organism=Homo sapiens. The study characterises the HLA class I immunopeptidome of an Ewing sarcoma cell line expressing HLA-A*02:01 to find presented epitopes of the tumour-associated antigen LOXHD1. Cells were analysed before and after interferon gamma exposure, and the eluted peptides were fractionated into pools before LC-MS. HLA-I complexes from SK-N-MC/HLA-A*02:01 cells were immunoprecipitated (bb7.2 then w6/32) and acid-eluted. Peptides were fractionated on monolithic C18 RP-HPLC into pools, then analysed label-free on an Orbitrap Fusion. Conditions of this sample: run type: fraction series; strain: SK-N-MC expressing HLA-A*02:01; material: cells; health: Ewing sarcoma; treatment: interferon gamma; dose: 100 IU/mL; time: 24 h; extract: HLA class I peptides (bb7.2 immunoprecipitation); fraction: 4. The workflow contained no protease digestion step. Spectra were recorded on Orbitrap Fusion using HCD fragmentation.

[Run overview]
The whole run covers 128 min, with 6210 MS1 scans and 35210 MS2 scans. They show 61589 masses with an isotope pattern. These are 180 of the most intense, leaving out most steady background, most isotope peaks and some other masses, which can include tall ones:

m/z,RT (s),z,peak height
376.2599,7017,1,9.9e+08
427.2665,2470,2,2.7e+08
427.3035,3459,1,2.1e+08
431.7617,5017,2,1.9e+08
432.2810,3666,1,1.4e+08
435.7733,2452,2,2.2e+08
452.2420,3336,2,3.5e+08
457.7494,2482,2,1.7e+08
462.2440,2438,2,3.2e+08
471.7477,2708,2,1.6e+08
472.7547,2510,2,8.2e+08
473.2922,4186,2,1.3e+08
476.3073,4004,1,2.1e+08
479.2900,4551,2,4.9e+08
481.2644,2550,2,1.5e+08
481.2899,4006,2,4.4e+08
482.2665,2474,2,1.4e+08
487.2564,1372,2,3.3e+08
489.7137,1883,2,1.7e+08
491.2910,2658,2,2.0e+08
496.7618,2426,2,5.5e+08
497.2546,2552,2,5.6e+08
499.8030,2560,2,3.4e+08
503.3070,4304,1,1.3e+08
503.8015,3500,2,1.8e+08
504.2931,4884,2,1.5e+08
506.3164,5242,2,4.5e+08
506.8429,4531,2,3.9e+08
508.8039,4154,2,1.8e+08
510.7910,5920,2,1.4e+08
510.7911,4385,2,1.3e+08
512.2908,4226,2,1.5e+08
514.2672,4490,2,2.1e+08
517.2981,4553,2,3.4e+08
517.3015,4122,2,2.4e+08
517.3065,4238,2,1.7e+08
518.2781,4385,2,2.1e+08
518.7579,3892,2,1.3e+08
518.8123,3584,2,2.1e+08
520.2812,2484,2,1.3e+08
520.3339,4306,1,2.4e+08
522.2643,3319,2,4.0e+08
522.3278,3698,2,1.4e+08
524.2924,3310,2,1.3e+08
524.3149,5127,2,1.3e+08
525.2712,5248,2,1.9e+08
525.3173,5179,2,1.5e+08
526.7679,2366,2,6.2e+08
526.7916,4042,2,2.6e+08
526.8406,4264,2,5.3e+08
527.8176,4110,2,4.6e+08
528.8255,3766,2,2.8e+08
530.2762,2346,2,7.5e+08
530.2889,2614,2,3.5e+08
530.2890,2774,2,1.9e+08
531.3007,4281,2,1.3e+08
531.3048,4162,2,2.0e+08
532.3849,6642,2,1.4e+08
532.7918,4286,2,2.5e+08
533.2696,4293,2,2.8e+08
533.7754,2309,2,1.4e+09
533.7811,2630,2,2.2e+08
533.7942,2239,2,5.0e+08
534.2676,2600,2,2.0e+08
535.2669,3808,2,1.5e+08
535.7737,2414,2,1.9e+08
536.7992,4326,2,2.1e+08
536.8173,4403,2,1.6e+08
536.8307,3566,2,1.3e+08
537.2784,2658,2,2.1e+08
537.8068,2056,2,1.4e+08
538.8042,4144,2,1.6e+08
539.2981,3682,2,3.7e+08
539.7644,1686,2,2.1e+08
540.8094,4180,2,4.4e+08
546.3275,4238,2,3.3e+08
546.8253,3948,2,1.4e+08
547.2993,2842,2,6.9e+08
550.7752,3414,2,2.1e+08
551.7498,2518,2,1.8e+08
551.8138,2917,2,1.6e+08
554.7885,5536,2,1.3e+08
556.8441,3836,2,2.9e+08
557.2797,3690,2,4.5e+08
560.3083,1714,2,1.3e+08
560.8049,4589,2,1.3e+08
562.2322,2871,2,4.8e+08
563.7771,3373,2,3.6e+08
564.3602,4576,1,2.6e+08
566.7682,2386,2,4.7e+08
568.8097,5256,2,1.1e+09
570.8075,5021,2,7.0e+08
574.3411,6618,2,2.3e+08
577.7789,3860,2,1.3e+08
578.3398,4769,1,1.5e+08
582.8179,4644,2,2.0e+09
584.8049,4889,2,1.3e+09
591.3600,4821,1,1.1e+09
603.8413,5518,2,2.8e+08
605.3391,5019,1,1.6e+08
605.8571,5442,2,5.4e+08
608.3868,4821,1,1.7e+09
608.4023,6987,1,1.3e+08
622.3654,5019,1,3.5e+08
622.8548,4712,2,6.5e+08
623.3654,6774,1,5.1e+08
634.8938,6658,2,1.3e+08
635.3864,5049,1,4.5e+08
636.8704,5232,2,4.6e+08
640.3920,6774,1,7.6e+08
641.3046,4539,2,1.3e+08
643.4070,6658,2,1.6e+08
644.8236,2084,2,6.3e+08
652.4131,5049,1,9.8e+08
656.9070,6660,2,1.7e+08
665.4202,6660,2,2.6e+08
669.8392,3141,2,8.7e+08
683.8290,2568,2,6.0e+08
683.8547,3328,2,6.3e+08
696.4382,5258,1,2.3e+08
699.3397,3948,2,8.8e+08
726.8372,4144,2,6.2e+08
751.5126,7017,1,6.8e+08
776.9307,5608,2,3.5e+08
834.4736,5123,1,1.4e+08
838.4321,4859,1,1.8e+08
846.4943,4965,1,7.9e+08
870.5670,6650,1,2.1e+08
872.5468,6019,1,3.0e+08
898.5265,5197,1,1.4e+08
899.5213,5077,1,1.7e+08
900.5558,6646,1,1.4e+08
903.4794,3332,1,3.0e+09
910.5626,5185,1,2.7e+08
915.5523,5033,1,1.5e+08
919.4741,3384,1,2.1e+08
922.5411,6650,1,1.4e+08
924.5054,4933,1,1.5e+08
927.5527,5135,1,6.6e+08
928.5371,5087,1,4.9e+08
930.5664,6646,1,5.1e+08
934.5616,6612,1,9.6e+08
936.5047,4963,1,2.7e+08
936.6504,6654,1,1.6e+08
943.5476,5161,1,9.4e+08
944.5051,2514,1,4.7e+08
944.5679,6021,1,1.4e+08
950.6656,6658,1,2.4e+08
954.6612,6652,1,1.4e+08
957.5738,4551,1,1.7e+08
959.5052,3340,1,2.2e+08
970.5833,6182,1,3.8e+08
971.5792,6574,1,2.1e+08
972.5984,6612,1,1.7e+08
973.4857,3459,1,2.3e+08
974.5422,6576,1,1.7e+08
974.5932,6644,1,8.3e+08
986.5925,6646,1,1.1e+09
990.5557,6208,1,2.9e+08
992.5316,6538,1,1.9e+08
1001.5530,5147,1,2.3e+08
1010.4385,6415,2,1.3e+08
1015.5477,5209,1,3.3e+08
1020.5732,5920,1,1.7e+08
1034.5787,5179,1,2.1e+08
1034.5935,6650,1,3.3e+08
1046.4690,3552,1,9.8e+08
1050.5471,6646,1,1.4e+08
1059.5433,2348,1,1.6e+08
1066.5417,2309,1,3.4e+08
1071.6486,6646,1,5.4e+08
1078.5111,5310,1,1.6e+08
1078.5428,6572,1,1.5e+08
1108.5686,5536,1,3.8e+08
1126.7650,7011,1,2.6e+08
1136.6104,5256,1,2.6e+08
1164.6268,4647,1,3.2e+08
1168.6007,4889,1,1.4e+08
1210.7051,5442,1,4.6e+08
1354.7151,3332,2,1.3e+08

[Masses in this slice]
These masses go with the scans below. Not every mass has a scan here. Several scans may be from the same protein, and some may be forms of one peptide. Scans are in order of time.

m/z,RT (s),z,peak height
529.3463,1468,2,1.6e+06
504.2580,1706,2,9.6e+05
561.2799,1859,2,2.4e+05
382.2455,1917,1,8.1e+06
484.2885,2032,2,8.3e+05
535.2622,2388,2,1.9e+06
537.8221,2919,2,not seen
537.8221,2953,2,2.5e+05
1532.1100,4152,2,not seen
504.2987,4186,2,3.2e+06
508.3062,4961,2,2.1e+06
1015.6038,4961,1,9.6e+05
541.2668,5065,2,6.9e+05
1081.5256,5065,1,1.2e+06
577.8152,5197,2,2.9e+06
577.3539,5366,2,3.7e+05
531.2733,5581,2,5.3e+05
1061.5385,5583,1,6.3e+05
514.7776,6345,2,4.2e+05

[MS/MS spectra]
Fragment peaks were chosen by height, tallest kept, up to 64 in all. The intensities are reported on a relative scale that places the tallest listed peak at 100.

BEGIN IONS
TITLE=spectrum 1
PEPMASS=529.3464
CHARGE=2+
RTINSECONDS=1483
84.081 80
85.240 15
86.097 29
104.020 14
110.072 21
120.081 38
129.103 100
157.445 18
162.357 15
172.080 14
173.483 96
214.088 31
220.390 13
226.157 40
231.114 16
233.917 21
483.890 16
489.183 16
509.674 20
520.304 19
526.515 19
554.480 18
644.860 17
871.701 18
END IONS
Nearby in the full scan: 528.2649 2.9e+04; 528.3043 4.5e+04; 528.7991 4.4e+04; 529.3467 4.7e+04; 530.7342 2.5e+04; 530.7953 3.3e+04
Best match: no reliable match

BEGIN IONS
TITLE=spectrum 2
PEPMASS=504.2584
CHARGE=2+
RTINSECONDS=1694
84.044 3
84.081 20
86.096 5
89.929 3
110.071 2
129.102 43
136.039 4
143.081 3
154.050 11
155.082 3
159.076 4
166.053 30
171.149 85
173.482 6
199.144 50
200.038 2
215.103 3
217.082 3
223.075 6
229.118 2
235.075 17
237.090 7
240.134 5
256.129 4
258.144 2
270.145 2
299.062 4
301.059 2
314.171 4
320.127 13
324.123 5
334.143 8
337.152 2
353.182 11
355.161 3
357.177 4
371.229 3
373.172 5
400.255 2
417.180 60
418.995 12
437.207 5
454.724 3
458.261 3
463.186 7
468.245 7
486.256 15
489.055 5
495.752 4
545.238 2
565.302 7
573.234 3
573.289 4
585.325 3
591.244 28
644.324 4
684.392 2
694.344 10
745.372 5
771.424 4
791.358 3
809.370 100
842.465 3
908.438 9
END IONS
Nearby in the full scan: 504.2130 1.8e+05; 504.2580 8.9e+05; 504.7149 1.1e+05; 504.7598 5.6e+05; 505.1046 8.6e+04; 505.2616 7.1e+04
Best match: VVDEKISAM(ox)
Confidence in the match: 0.99
From: Trafficking protein particle complex subunit 2-like protein (TRAPPC2L, Q9UL33)
Ion assignments:
immonium E-H2O: 84.044
immonium K-NH3: 84.081
immonium L/I: 86.096
int SA: 159.076
y1: 166.053
a2: 171.149
b2: 199.144
int VD: 215.103
y2: 237.090
int EK-H2O: 240.134
int EK: 258.144
b3: 314.171
y3: 324.123
int DEK-H2O: 355.161
int EKI: 371.229
int DEK: 373.172
int KISA: 400.255
y4: 437.207
y8^2: 454.724
int EKIS: 458.261
int DEKI: 486.256
y5: 565.302
b6: 684.392
y6: 694.344
y7-CH4SO: 745.372
b7: 771.424
y7-H2O: 791.358
y7: 809.370
b8: 842.465
y8: 908.438

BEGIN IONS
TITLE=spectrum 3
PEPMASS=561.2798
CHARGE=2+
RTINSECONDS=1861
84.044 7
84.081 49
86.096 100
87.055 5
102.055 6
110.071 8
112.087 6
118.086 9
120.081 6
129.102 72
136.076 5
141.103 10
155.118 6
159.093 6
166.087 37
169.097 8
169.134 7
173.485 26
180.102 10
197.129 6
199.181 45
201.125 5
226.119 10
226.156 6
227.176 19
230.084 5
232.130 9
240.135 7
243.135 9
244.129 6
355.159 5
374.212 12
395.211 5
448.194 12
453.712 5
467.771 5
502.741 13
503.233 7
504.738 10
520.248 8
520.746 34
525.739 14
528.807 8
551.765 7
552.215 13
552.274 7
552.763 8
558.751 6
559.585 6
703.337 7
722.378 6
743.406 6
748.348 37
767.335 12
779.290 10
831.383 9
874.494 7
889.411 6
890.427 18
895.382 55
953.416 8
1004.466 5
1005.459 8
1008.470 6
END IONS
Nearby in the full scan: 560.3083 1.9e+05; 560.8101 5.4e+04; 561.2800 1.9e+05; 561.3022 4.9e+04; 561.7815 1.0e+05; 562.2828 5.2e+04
Best match: ILM(ox)GDKSENV
Confidence in the match: 0.99
From: Heat shock 70 kDa protein 1A (HSPA1A, P0DMV8)
Ion assignments:
immonium E-H2O: 84.044
immonium K-NH3: 84.081
immonium L/I: 86.096
immonium N: 87.055
immonium E: 102.055
y1: 118.086
a2: 199.181
b2: 227.176
y2: 232.130
int DK: 244.129
b3: 374.212
y8^2: 448.194
b9^2: 502.741
y9^2: 504.738
p-H2O^2: 552.274
p-NH3^2: 552.763
y7: 748.348
y8-CH4SO: 831.383
b8: 890.427
y8: 895.382
b9: 1004.466
y9: 1008.470

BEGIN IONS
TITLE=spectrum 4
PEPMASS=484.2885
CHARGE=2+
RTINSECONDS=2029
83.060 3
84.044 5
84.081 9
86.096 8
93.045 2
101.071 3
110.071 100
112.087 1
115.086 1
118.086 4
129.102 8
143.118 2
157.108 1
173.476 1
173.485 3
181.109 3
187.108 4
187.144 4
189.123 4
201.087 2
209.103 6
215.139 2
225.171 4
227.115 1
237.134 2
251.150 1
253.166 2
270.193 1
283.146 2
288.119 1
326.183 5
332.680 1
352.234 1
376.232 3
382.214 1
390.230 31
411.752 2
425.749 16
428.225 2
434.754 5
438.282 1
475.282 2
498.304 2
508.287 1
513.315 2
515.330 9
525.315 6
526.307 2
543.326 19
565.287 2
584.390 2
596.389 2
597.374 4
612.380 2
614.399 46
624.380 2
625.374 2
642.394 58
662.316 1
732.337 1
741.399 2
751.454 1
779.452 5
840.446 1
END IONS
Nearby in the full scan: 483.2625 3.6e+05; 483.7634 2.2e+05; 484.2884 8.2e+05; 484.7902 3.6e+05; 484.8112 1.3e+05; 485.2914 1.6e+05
Best match: RLVSSVHAV
Confidence in the match: 0.99
From: TLC domain-containing protein 3A (TLCD3A, Q8TBR7)
Ion assignments:
immonium L/I: 86.096
immonium H: 110.071
immonium R-NH3: 112.087
y1: 118.086
int HA-CO: 181.109
int VS: 187.108
y2: 189.123
int HA: 209.103
int VH: 237.134
b2-NH3: 253.166
b2: 270.193
y3: 326.183
b3-NH3: 352.234
b7^2: 390.230
b8^2: 425.749
b4-H2O: 438.282
p-H2O^2: 475.282
a5: 515.330
b5-H2O: 525.315
b5: 543.326
a6: 614.399
b6-H2O: 624.380
b6: 642.394
a7: 751.454
b7: 779.452

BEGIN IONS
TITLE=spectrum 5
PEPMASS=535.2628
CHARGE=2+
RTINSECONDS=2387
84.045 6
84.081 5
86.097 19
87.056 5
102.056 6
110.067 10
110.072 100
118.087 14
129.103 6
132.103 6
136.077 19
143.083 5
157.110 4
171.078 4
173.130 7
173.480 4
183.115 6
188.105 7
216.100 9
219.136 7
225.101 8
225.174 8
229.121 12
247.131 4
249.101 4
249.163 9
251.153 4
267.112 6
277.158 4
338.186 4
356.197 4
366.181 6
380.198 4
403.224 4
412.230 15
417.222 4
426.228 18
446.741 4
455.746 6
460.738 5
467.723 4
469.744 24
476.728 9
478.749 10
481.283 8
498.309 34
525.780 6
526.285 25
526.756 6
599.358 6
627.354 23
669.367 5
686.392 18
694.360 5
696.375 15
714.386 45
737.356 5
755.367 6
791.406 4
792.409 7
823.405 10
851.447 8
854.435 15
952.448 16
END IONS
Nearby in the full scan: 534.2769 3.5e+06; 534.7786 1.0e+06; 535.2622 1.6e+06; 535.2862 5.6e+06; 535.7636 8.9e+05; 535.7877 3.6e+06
Best match: NTVEHIEEV
Confidence in the match: 0.99
From: Grainyhead-like protein 3 homolog (GRHL3, Q8TE85)
Ion assignments:
immonium E-H2O: 84.045
immonium L/I: 86.097
a1: 87.056
immonium E: 102.056
immonium H: 110.072
y1: 118.087
a2: 188.105
b2: 216.100
y2-H2O: 229.121
y2: 247.131
int VEH: 366.181
int EHI: 380.198
b8-H2O^2: 467.723
b8^2: 476.728
p-NH3^2: 526.756
b6: 694.360
y6-H2O: 737.356
y6: 755.367
b7: 823.405
y7: 854.435
b8: 952.448
Looks chimeric with: RILDESHSI (2+, m/z 535.29): y1 132.103, y2 219.136, y3 356.197, b4 498.309, b5 627.354, b6 714.386, b7 851.447

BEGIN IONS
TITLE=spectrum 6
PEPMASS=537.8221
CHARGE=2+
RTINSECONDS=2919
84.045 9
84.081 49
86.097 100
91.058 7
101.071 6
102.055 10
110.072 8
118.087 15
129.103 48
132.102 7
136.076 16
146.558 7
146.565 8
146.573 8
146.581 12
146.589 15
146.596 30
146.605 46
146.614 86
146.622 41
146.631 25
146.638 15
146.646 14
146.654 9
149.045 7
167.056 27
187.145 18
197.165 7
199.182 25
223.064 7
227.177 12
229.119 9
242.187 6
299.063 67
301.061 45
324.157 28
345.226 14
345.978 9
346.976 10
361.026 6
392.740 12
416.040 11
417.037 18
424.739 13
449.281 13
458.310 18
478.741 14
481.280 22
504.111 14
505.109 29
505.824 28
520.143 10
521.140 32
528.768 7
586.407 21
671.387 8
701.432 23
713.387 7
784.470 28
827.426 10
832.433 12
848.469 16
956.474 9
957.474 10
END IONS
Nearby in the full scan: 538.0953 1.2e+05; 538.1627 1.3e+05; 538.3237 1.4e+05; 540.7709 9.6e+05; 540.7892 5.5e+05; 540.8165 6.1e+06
Best match: LLM(ox)DKIGRL
Confidence in the match: 0.99
From: Synaptic vesicle glycoprotein 2A (SV2A, Q7L0J3)
Ion assignments:
immonium K-NH3: 84.081
immonium L/I: 86.097
y1: 132.102
a2: 199.182
b2: 227.177
y3: 345.226
y7-CH4SO^2: 392.740
y7^2: 424.739
y8-CH4SO^2: 449.281
y4: 458.310
y8^2: 481.280
p-CH4SO^2: 505.824
y5: 586.407
y6: 701.432
b6-NH3: 713.387
y7-CH4SO: 784.470
y7: 848.469

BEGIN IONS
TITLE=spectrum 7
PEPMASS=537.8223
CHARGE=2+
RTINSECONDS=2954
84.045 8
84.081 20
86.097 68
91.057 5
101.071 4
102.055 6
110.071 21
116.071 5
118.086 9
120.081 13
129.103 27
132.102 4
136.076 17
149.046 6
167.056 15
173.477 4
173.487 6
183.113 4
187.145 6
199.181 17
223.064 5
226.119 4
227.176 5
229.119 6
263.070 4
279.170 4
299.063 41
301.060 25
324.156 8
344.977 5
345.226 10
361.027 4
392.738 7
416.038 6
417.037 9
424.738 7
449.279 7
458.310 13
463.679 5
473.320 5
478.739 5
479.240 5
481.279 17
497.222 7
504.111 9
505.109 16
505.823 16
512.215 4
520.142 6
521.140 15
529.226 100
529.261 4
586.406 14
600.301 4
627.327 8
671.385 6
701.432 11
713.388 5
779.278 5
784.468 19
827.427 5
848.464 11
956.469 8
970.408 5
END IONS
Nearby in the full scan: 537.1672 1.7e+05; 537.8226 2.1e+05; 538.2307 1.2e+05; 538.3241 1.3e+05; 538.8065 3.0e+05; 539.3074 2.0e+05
Same precursor as scan 6. Recurring here: that scan's y1, y3, y4, y5, y6, y7, y7^2 and y8^2.
Best match: LLM(ox)DKIGRL
Confidence in the match: 0.99
From: Synaptic vesicle glycoprotein 2A (SV2A, Q7L0J3)
Ion assignments:
immonium K-NH3: 84.081
immonium L/I: 86.097
y1: 132.102
a2: 199.181
b2: 227.176
y3: 345.226
y7-CH4SO^2: 392.738
y7^2: 424.738
y8-CH4SO^2: 449.279
y4: 458.310
y8^2: 481.279
p-CH4SO^2: 505.823
y5: 586.406
y6: 701.432
b6-NH3: 713.388
y7-CH4SO: 784.468
y7: 848.464

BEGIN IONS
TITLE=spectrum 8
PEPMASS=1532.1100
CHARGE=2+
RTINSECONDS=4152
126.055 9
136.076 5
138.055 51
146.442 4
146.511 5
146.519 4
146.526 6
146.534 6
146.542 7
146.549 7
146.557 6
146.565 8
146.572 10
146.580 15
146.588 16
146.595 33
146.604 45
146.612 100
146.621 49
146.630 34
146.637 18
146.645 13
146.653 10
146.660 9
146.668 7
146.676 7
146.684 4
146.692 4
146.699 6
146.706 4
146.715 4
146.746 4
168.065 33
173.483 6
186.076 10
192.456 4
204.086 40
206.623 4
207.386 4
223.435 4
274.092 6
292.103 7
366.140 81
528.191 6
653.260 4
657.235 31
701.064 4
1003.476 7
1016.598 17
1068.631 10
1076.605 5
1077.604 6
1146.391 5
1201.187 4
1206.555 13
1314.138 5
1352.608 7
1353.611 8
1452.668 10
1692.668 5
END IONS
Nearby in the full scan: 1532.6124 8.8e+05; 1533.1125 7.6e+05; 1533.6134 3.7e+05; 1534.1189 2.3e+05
Best match: none found

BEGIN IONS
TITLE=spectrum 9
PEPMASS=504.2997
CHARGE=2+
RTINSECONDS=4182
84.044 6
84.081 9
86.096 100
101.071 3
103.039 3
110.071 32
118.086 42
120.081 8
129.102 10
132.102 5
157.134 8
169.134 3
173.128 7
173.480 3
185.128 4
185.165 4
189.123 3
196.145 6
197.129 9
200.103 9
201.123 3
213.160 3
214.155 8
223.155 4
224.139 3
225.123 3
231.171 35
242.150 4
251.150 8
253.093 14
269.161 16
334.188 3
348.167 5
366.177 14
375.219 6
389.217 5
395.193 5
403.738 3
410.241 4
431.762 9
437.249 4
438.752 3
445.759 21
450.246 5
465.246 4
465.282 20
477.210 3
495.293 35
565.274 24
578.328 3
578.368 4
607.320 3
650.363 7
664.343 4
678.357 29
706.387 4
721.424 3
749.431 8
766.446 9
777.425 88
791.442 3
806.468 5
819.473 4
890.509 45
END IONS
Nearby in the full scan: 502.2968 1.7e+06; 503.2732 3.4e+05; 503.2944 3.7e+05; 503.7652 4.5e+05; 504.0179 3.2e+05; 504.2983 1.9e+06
Best match: AQIHDLVLV
Confidence in the match: 0.98
From: Heat shock 70 kDa protein 1A (HSPA1A, P0DMV8)
Ion assignments:
immonium Q-NH3: 84.044
immonium L/I: 86.096
immonium Q: 101.071
immonium H: 110.071
y1: 118.086
b2: 200.103
y2-H2O: 213.160
int QI-CO: 214.155
int IH-CO: 223.155
y2: 231.171
int QI: 242.150
int IH: 251.150
int HD: 253.093
int IHD: 366.177
b7^2: 389.217
b8-NH3^2: 437.249
b8^2: 445.759
b4: 450.246
int HDLV: 465.246
p-H2O^2: 495.293
b5: 565.274
a6: 650.363
b6: 678.357
a7: 749.431
b7: 777.425
b8: 890.509

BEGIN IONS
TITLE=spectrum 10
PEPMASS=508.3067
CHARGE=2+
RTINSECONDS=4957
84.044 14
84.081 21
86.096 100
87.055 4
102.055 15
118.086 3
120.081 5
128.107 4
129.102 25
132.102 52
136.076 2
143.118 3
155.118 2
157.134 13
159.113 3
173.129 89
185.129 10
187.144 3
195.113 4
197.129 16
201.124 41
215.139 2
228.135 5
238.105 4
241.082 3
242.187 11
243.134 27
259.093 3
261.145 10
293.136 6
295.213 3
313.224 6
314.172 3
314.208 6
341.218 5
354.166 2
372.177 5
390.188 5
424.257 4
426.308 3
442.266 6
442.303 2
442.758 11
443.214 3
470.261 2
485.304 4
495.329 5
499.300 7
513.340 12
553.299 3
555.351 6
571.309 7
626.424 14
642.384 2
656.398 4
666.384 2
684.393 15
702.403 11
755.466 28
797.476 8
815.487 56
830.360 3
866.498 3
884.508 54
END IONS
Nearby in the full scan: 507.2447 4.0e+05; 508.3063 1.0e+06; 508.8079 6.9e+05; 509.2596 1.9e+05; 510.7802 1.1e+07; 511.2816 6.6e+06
Best match: SILKAIEEI
Confidence in the match: 0.99
From: Fanconi anemia group D2 protein (FANCD2, Q9BXW9)
Ion assignments:
immonium E-H2O: 84.044
immonium K-NH3: 84.081
immonium L/I: 86.096
immonium E: 102.055
y1: 132.102
int AI-CO: 157.134
a2: 173.129
int AI: 185.129
b2: 201.124
int EE-H2O: 241.082
int LK: 242.187
y2-H2O: 243.134
int EE: 259.093
y2: 261.145
int LKA: 313.224
int AIE: 314.172
b3: 314.208
y3-H2O: 372.177
y3: 390.188
int ILKA: 426.308
int KAIE: 442.266
b4: 442.303
b8^2: 442.758
int AIEE: 443.214
b5-H2O: 495.329
p-H2O^2: 499.300
b5: 513.340
b6: 626.424
y6-H2O: 684.393
y6: 702.403
b7: 755.466
y7-H2O: 797.476
y7: 815.487
b8-H2O: 866.498
b8: 884.508

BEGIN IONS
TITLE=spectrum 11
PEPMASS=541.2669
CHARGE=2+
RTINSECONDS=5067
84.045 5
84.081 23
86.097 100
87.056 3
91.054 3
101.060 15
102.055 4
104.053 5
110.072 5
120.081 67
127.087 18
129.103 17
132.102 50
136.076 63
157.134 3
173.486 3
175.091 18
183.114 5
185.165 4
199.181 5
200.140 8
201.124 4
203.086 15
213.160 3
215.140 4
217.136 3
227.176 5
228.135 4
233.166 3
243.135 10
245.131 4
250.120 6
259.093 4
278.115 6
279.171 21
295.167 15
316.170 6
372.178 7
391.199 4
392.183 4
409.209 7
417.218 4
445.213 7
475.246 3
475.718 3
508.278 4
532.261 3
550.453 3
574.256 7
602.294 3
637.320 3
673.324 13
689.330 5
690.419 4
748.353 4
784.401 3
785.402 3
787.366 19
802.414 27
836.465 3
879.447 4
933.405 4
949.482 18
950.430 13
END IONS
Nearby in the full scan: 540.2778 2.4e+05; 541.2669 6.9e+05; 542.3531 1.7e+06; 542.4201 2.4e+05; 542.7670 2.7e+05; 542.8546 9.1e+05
Best match: AMLEEVNYI
Confidence in the match: 0.99
From: G1/S-specific cyclin-E2 (CCNE2, O96020)
Ion assignments:
immonium E-H2O: 84.045
immonium L/I: 86.097
immonium N: 87.056
immonium E: 102.055
immonium M: 104.053
y1: 132.102
immonium Y: 136.076
a2: 175.091
b2: 203.086
int LE-CO: 215.140
int ML-CO: 217.136
int LE: 243.135
int ML: 245.131
int NY-CO: 250.120
int EE: 259.093
int NY: 278.115
y2: 295.167
b3: 316.170
int LEE: 372.178
y3-H2O: 391.199
y3-NH3: 392.183
y3: 409.209
a4: 417.218
b4: 445.213
y4: 508.278
p-H2O^2: 532.261
b5: 574.256
y5: 637.320
b6: 673.324
y6-H2O: 748.353
b7: 787.366
y7: 879.447
b8-NH3: 933.405
b8: 950.430

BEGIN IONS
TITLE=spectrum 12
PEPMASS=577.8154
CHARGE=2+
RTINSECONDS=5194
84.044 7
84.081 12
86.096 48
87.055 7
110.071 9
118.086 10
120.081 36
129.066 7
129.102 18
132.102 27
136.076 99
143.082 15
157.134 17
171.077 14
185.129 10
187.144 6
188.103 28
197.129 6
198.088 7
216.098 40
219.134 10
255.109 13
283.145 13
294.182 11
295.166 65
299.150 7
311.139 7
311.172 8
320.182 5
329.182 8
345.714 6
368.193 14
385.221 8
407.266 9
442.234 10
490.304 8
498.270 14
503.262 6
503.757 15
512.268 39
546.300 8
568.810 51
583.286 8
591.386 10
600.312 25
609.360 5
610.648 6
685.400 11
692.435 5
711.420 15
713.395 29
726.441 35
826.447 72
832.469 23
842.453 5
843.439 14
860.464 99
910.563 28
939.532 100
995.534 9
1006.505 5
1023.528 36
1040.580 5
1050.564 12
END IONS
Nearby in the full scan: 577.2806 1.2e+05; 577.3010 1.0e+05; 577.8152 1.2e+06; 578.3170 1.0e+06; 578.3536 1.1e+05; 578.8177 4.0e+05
Best match: NTIDRIFYL
Confidence in the match: 0.99
From: GRB2-associated-binding protein 1 (GAB1, Q13480)
Ion assignments:
immonium L/I: 86.096
a1: 87.055
immonium F: 120.081
y1: 132.102
immonium Y: 136.076
a2: 188.103
b2-H2O: 198.088
b2: 216.098
int FY-CO: 283.145
y2: 295.166
int FY: 311.139
b3-H2O: 311.172
b3: 329.182
int IDR: 385.221
y3: 442.234
b8-H2O^2: 503.262
b8-NH3^2: 503.757
b8^2: 512.268
p-H2O^2: 568.810
b5-NH3: 583.286
b5: 600.312
a6: 685.400
y5: 711.420
b6: 713.395
y6: 826.447
a7: 832.469
b7-H2O: 842.453
b7-NH3: 843.439
b7: 860.464
y7: 939.532
a8: 995.534
b8-NH3: 1006.505
b8: 1023.528
y8: 1040.580

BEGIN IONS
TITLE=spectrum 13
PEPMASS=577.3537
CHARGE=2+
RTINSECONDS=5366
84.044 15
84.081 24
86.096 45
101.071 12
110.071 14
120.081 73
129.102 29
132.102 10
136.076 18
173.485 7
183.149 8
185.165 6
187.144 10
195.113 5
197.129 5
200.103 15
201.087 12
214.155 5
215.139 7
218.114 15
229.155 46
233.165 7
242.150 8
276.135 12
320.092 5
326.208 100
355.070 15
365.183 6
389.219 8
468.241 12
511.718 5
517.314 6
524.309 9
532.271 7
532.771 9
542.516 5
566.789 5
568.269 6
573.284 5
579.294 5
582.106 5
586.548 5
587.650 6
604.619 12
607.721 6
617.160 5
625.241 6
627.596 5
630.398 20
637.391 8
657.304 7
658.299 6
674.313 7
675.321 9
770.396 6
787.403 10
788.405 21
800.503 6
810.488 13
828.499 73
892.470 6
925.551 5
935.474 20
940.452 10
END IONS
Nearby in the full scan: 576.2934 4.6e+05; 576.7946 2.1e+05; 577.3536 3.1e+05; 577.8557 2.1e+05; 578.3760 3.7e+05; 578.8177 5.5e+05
Best match: KLFQLPTPPL
Confidence in the match: 0.99
From: Choline/ethanolaminephosphotransferase 1 (CEPT1, Q9Y6K0)
Ion assignments:
immonium Q-NH3: 84.044
immonium K-NH3: 84.081
immonium L/I: 86.096
immonium Q: 101.071
immonium F: 120.081
y1: 132.102
int PP: 195.113
int QL-CO: 214.155
y2: 229.155
int QL: 242.150
int FQ: 276.135
y3: 326.208
int LFQ: 389.219
b4: 517.314
y5: 524.309
b5: 630.398
y6: 637.391
a7: 800.503
b7-H2O: 810.488
b7: 828.499
b8: 925.551

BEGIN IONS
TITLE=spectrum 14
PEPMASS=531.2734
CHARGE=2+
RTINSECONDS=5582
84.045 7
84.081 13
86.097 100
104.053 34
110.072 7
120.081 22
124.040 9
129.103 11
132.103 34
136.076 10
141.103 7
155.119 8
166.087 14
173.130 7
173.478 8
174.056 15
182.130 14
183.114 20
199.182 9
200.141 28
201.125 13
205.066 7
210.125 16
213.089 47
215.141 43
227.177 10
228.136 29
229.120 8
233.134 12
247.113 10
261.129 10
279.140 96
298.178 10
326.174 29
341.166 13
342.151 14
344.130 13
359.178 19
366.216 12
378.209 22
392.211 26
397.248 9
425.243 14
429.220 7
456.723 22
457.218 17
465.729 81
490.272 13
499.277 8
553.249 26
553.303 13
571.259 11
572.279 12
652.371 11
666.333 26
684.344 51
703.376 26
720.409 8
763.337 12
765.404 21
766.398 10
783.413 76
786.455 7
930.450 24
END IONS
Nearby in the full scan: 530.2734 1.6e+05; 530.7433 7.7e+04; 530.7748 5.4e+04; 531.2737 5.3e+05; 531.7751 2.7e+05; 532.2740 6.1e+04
Best match: QVMPDIVM(ox)L
Confidence in the match: 0.99
From: Dual specificity tyrosine-phosphorylation-regulated kinase 1A (DYRK1A, Q13627)
Ion assignments:
immonium Q-NH3: 84.045
immonium L/I: 86.097
immonium M: 104.053
y1: 132.103
a2: 200.141
int DI-CO: 201.125
b2-H2O: 210.125
int PD: 213.089
y2-CH4SO: 215.141
b2: 228.136
int DI: 229.120
int VM(ox): 247.113
y2-H2O: 261.129
y2: 279.140
int PDI: 326.174
b3-H2O: 341.166
b3-NH3: 342.151
int MPD: 344.130
b3: 359.178
y3: 378.209
int PDIV: 425.243
int MPDI: 457.218
p-CH4SO^2: 499.277
b5-H2O: 553.249
b5: 571.259
int PDIVM(ox): 572.279
b6-H2O: 666.333
b6: 684.344
y6: 703.376
b7-H2O: 765.404
b7: 783.413
b8: 930.450

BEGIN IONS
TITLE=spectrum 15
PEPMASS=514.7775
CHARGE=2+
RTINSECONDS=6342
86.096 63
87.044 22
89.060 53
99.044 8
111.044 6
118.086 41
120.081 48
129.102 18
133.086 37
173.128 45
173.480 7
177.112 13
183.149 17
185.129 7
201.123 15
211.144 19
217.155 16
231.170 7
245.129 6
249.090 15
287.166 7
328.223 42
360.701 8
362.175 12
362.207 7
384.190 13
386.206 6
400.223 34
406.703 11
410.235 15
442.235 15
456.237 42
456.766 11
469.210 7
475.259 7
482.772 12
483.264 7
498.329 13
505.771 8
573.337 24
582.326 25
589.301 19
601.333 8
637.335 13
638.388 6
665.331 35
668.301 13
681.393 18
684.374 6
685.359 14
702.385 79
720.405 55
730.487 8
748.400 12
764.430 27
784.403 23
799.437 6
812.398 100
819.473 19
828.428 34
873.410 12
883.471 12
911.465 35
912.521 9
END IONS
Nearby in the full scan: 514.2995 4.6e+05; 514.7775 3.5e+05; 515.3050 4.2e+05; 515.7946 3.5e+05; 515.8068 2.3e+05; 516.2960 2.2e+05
Best match: no peptide assigned
A peptide near this m/z would explain some peaks: TM(ox)LLNIPLV (2+, m/z 515.31): y1 118.086, y2 231.170, b2 249.090, y3 328.223, b3 362.175, b4 475.259, b5 589.301, b6 702.385, b7 799.437, b8 912.521

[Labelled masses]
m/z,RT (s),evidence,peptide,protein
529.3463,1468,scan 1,unassigned,-
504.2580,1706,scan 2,VVDEKISAM(ox),TRAPPC2L
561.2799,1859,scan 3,ILM(ox)GDKSENV,HSPA1A
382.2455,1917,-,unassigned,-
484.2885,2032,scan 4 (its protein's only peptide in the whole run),RLVSSVHAV,TLCD3A (rests on one peptide)
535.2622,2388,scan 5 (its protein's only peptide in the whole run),NTVEHIEEV,GRHL3 (rests on one peptide)
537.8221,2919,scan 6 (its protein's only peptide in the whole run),LLM(ox)DKIGRL,SV2A (rests on one peptide)
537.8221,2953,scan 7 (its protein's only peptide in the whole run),LLM(ox)DKIGRL,SV2A (rests on one peptide)
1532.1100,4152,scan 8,unassigned,-
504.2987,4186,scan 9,AQIHDLVLV,HSPA1A
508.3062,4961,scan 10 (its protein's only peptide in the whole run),SILKAIEEI,FANCD2 (rests on one peptide)
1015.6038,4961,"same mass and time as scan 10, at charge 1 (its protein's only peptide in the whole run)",SILKAIEEI,FANCD2 (rests on one peptide)
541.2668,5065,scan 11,AMLEEVNYI,CCNE2
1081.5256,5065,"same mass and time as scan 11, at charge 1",AMLEEVNYI,CCNE2
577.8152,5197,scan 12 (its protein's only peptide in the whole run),NTIDRIFYL,GAB1 (rests on one peptide)
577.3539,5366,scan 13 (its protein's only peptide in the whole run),KLFQLPTPPL,CEPT1 (rests on one peptide)
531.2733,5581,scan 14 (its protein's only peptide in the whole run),QVMPDIVM(ox)L,DYRK1A (rests on one peptide)
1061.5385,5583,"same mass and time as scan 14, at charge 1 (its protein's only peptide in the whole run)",QVMPDIVM(ox)L,DYRK1A (rests on one peptide)
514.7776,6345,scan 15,unassigned,-

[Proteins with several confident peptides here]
- Scans 3 and 9: 2 peptides of Heat shock 70 kDa protein 1A (HSPA1A, P0DMV8). These scans cover residues 329-337 and 379-388 of its 641 residues.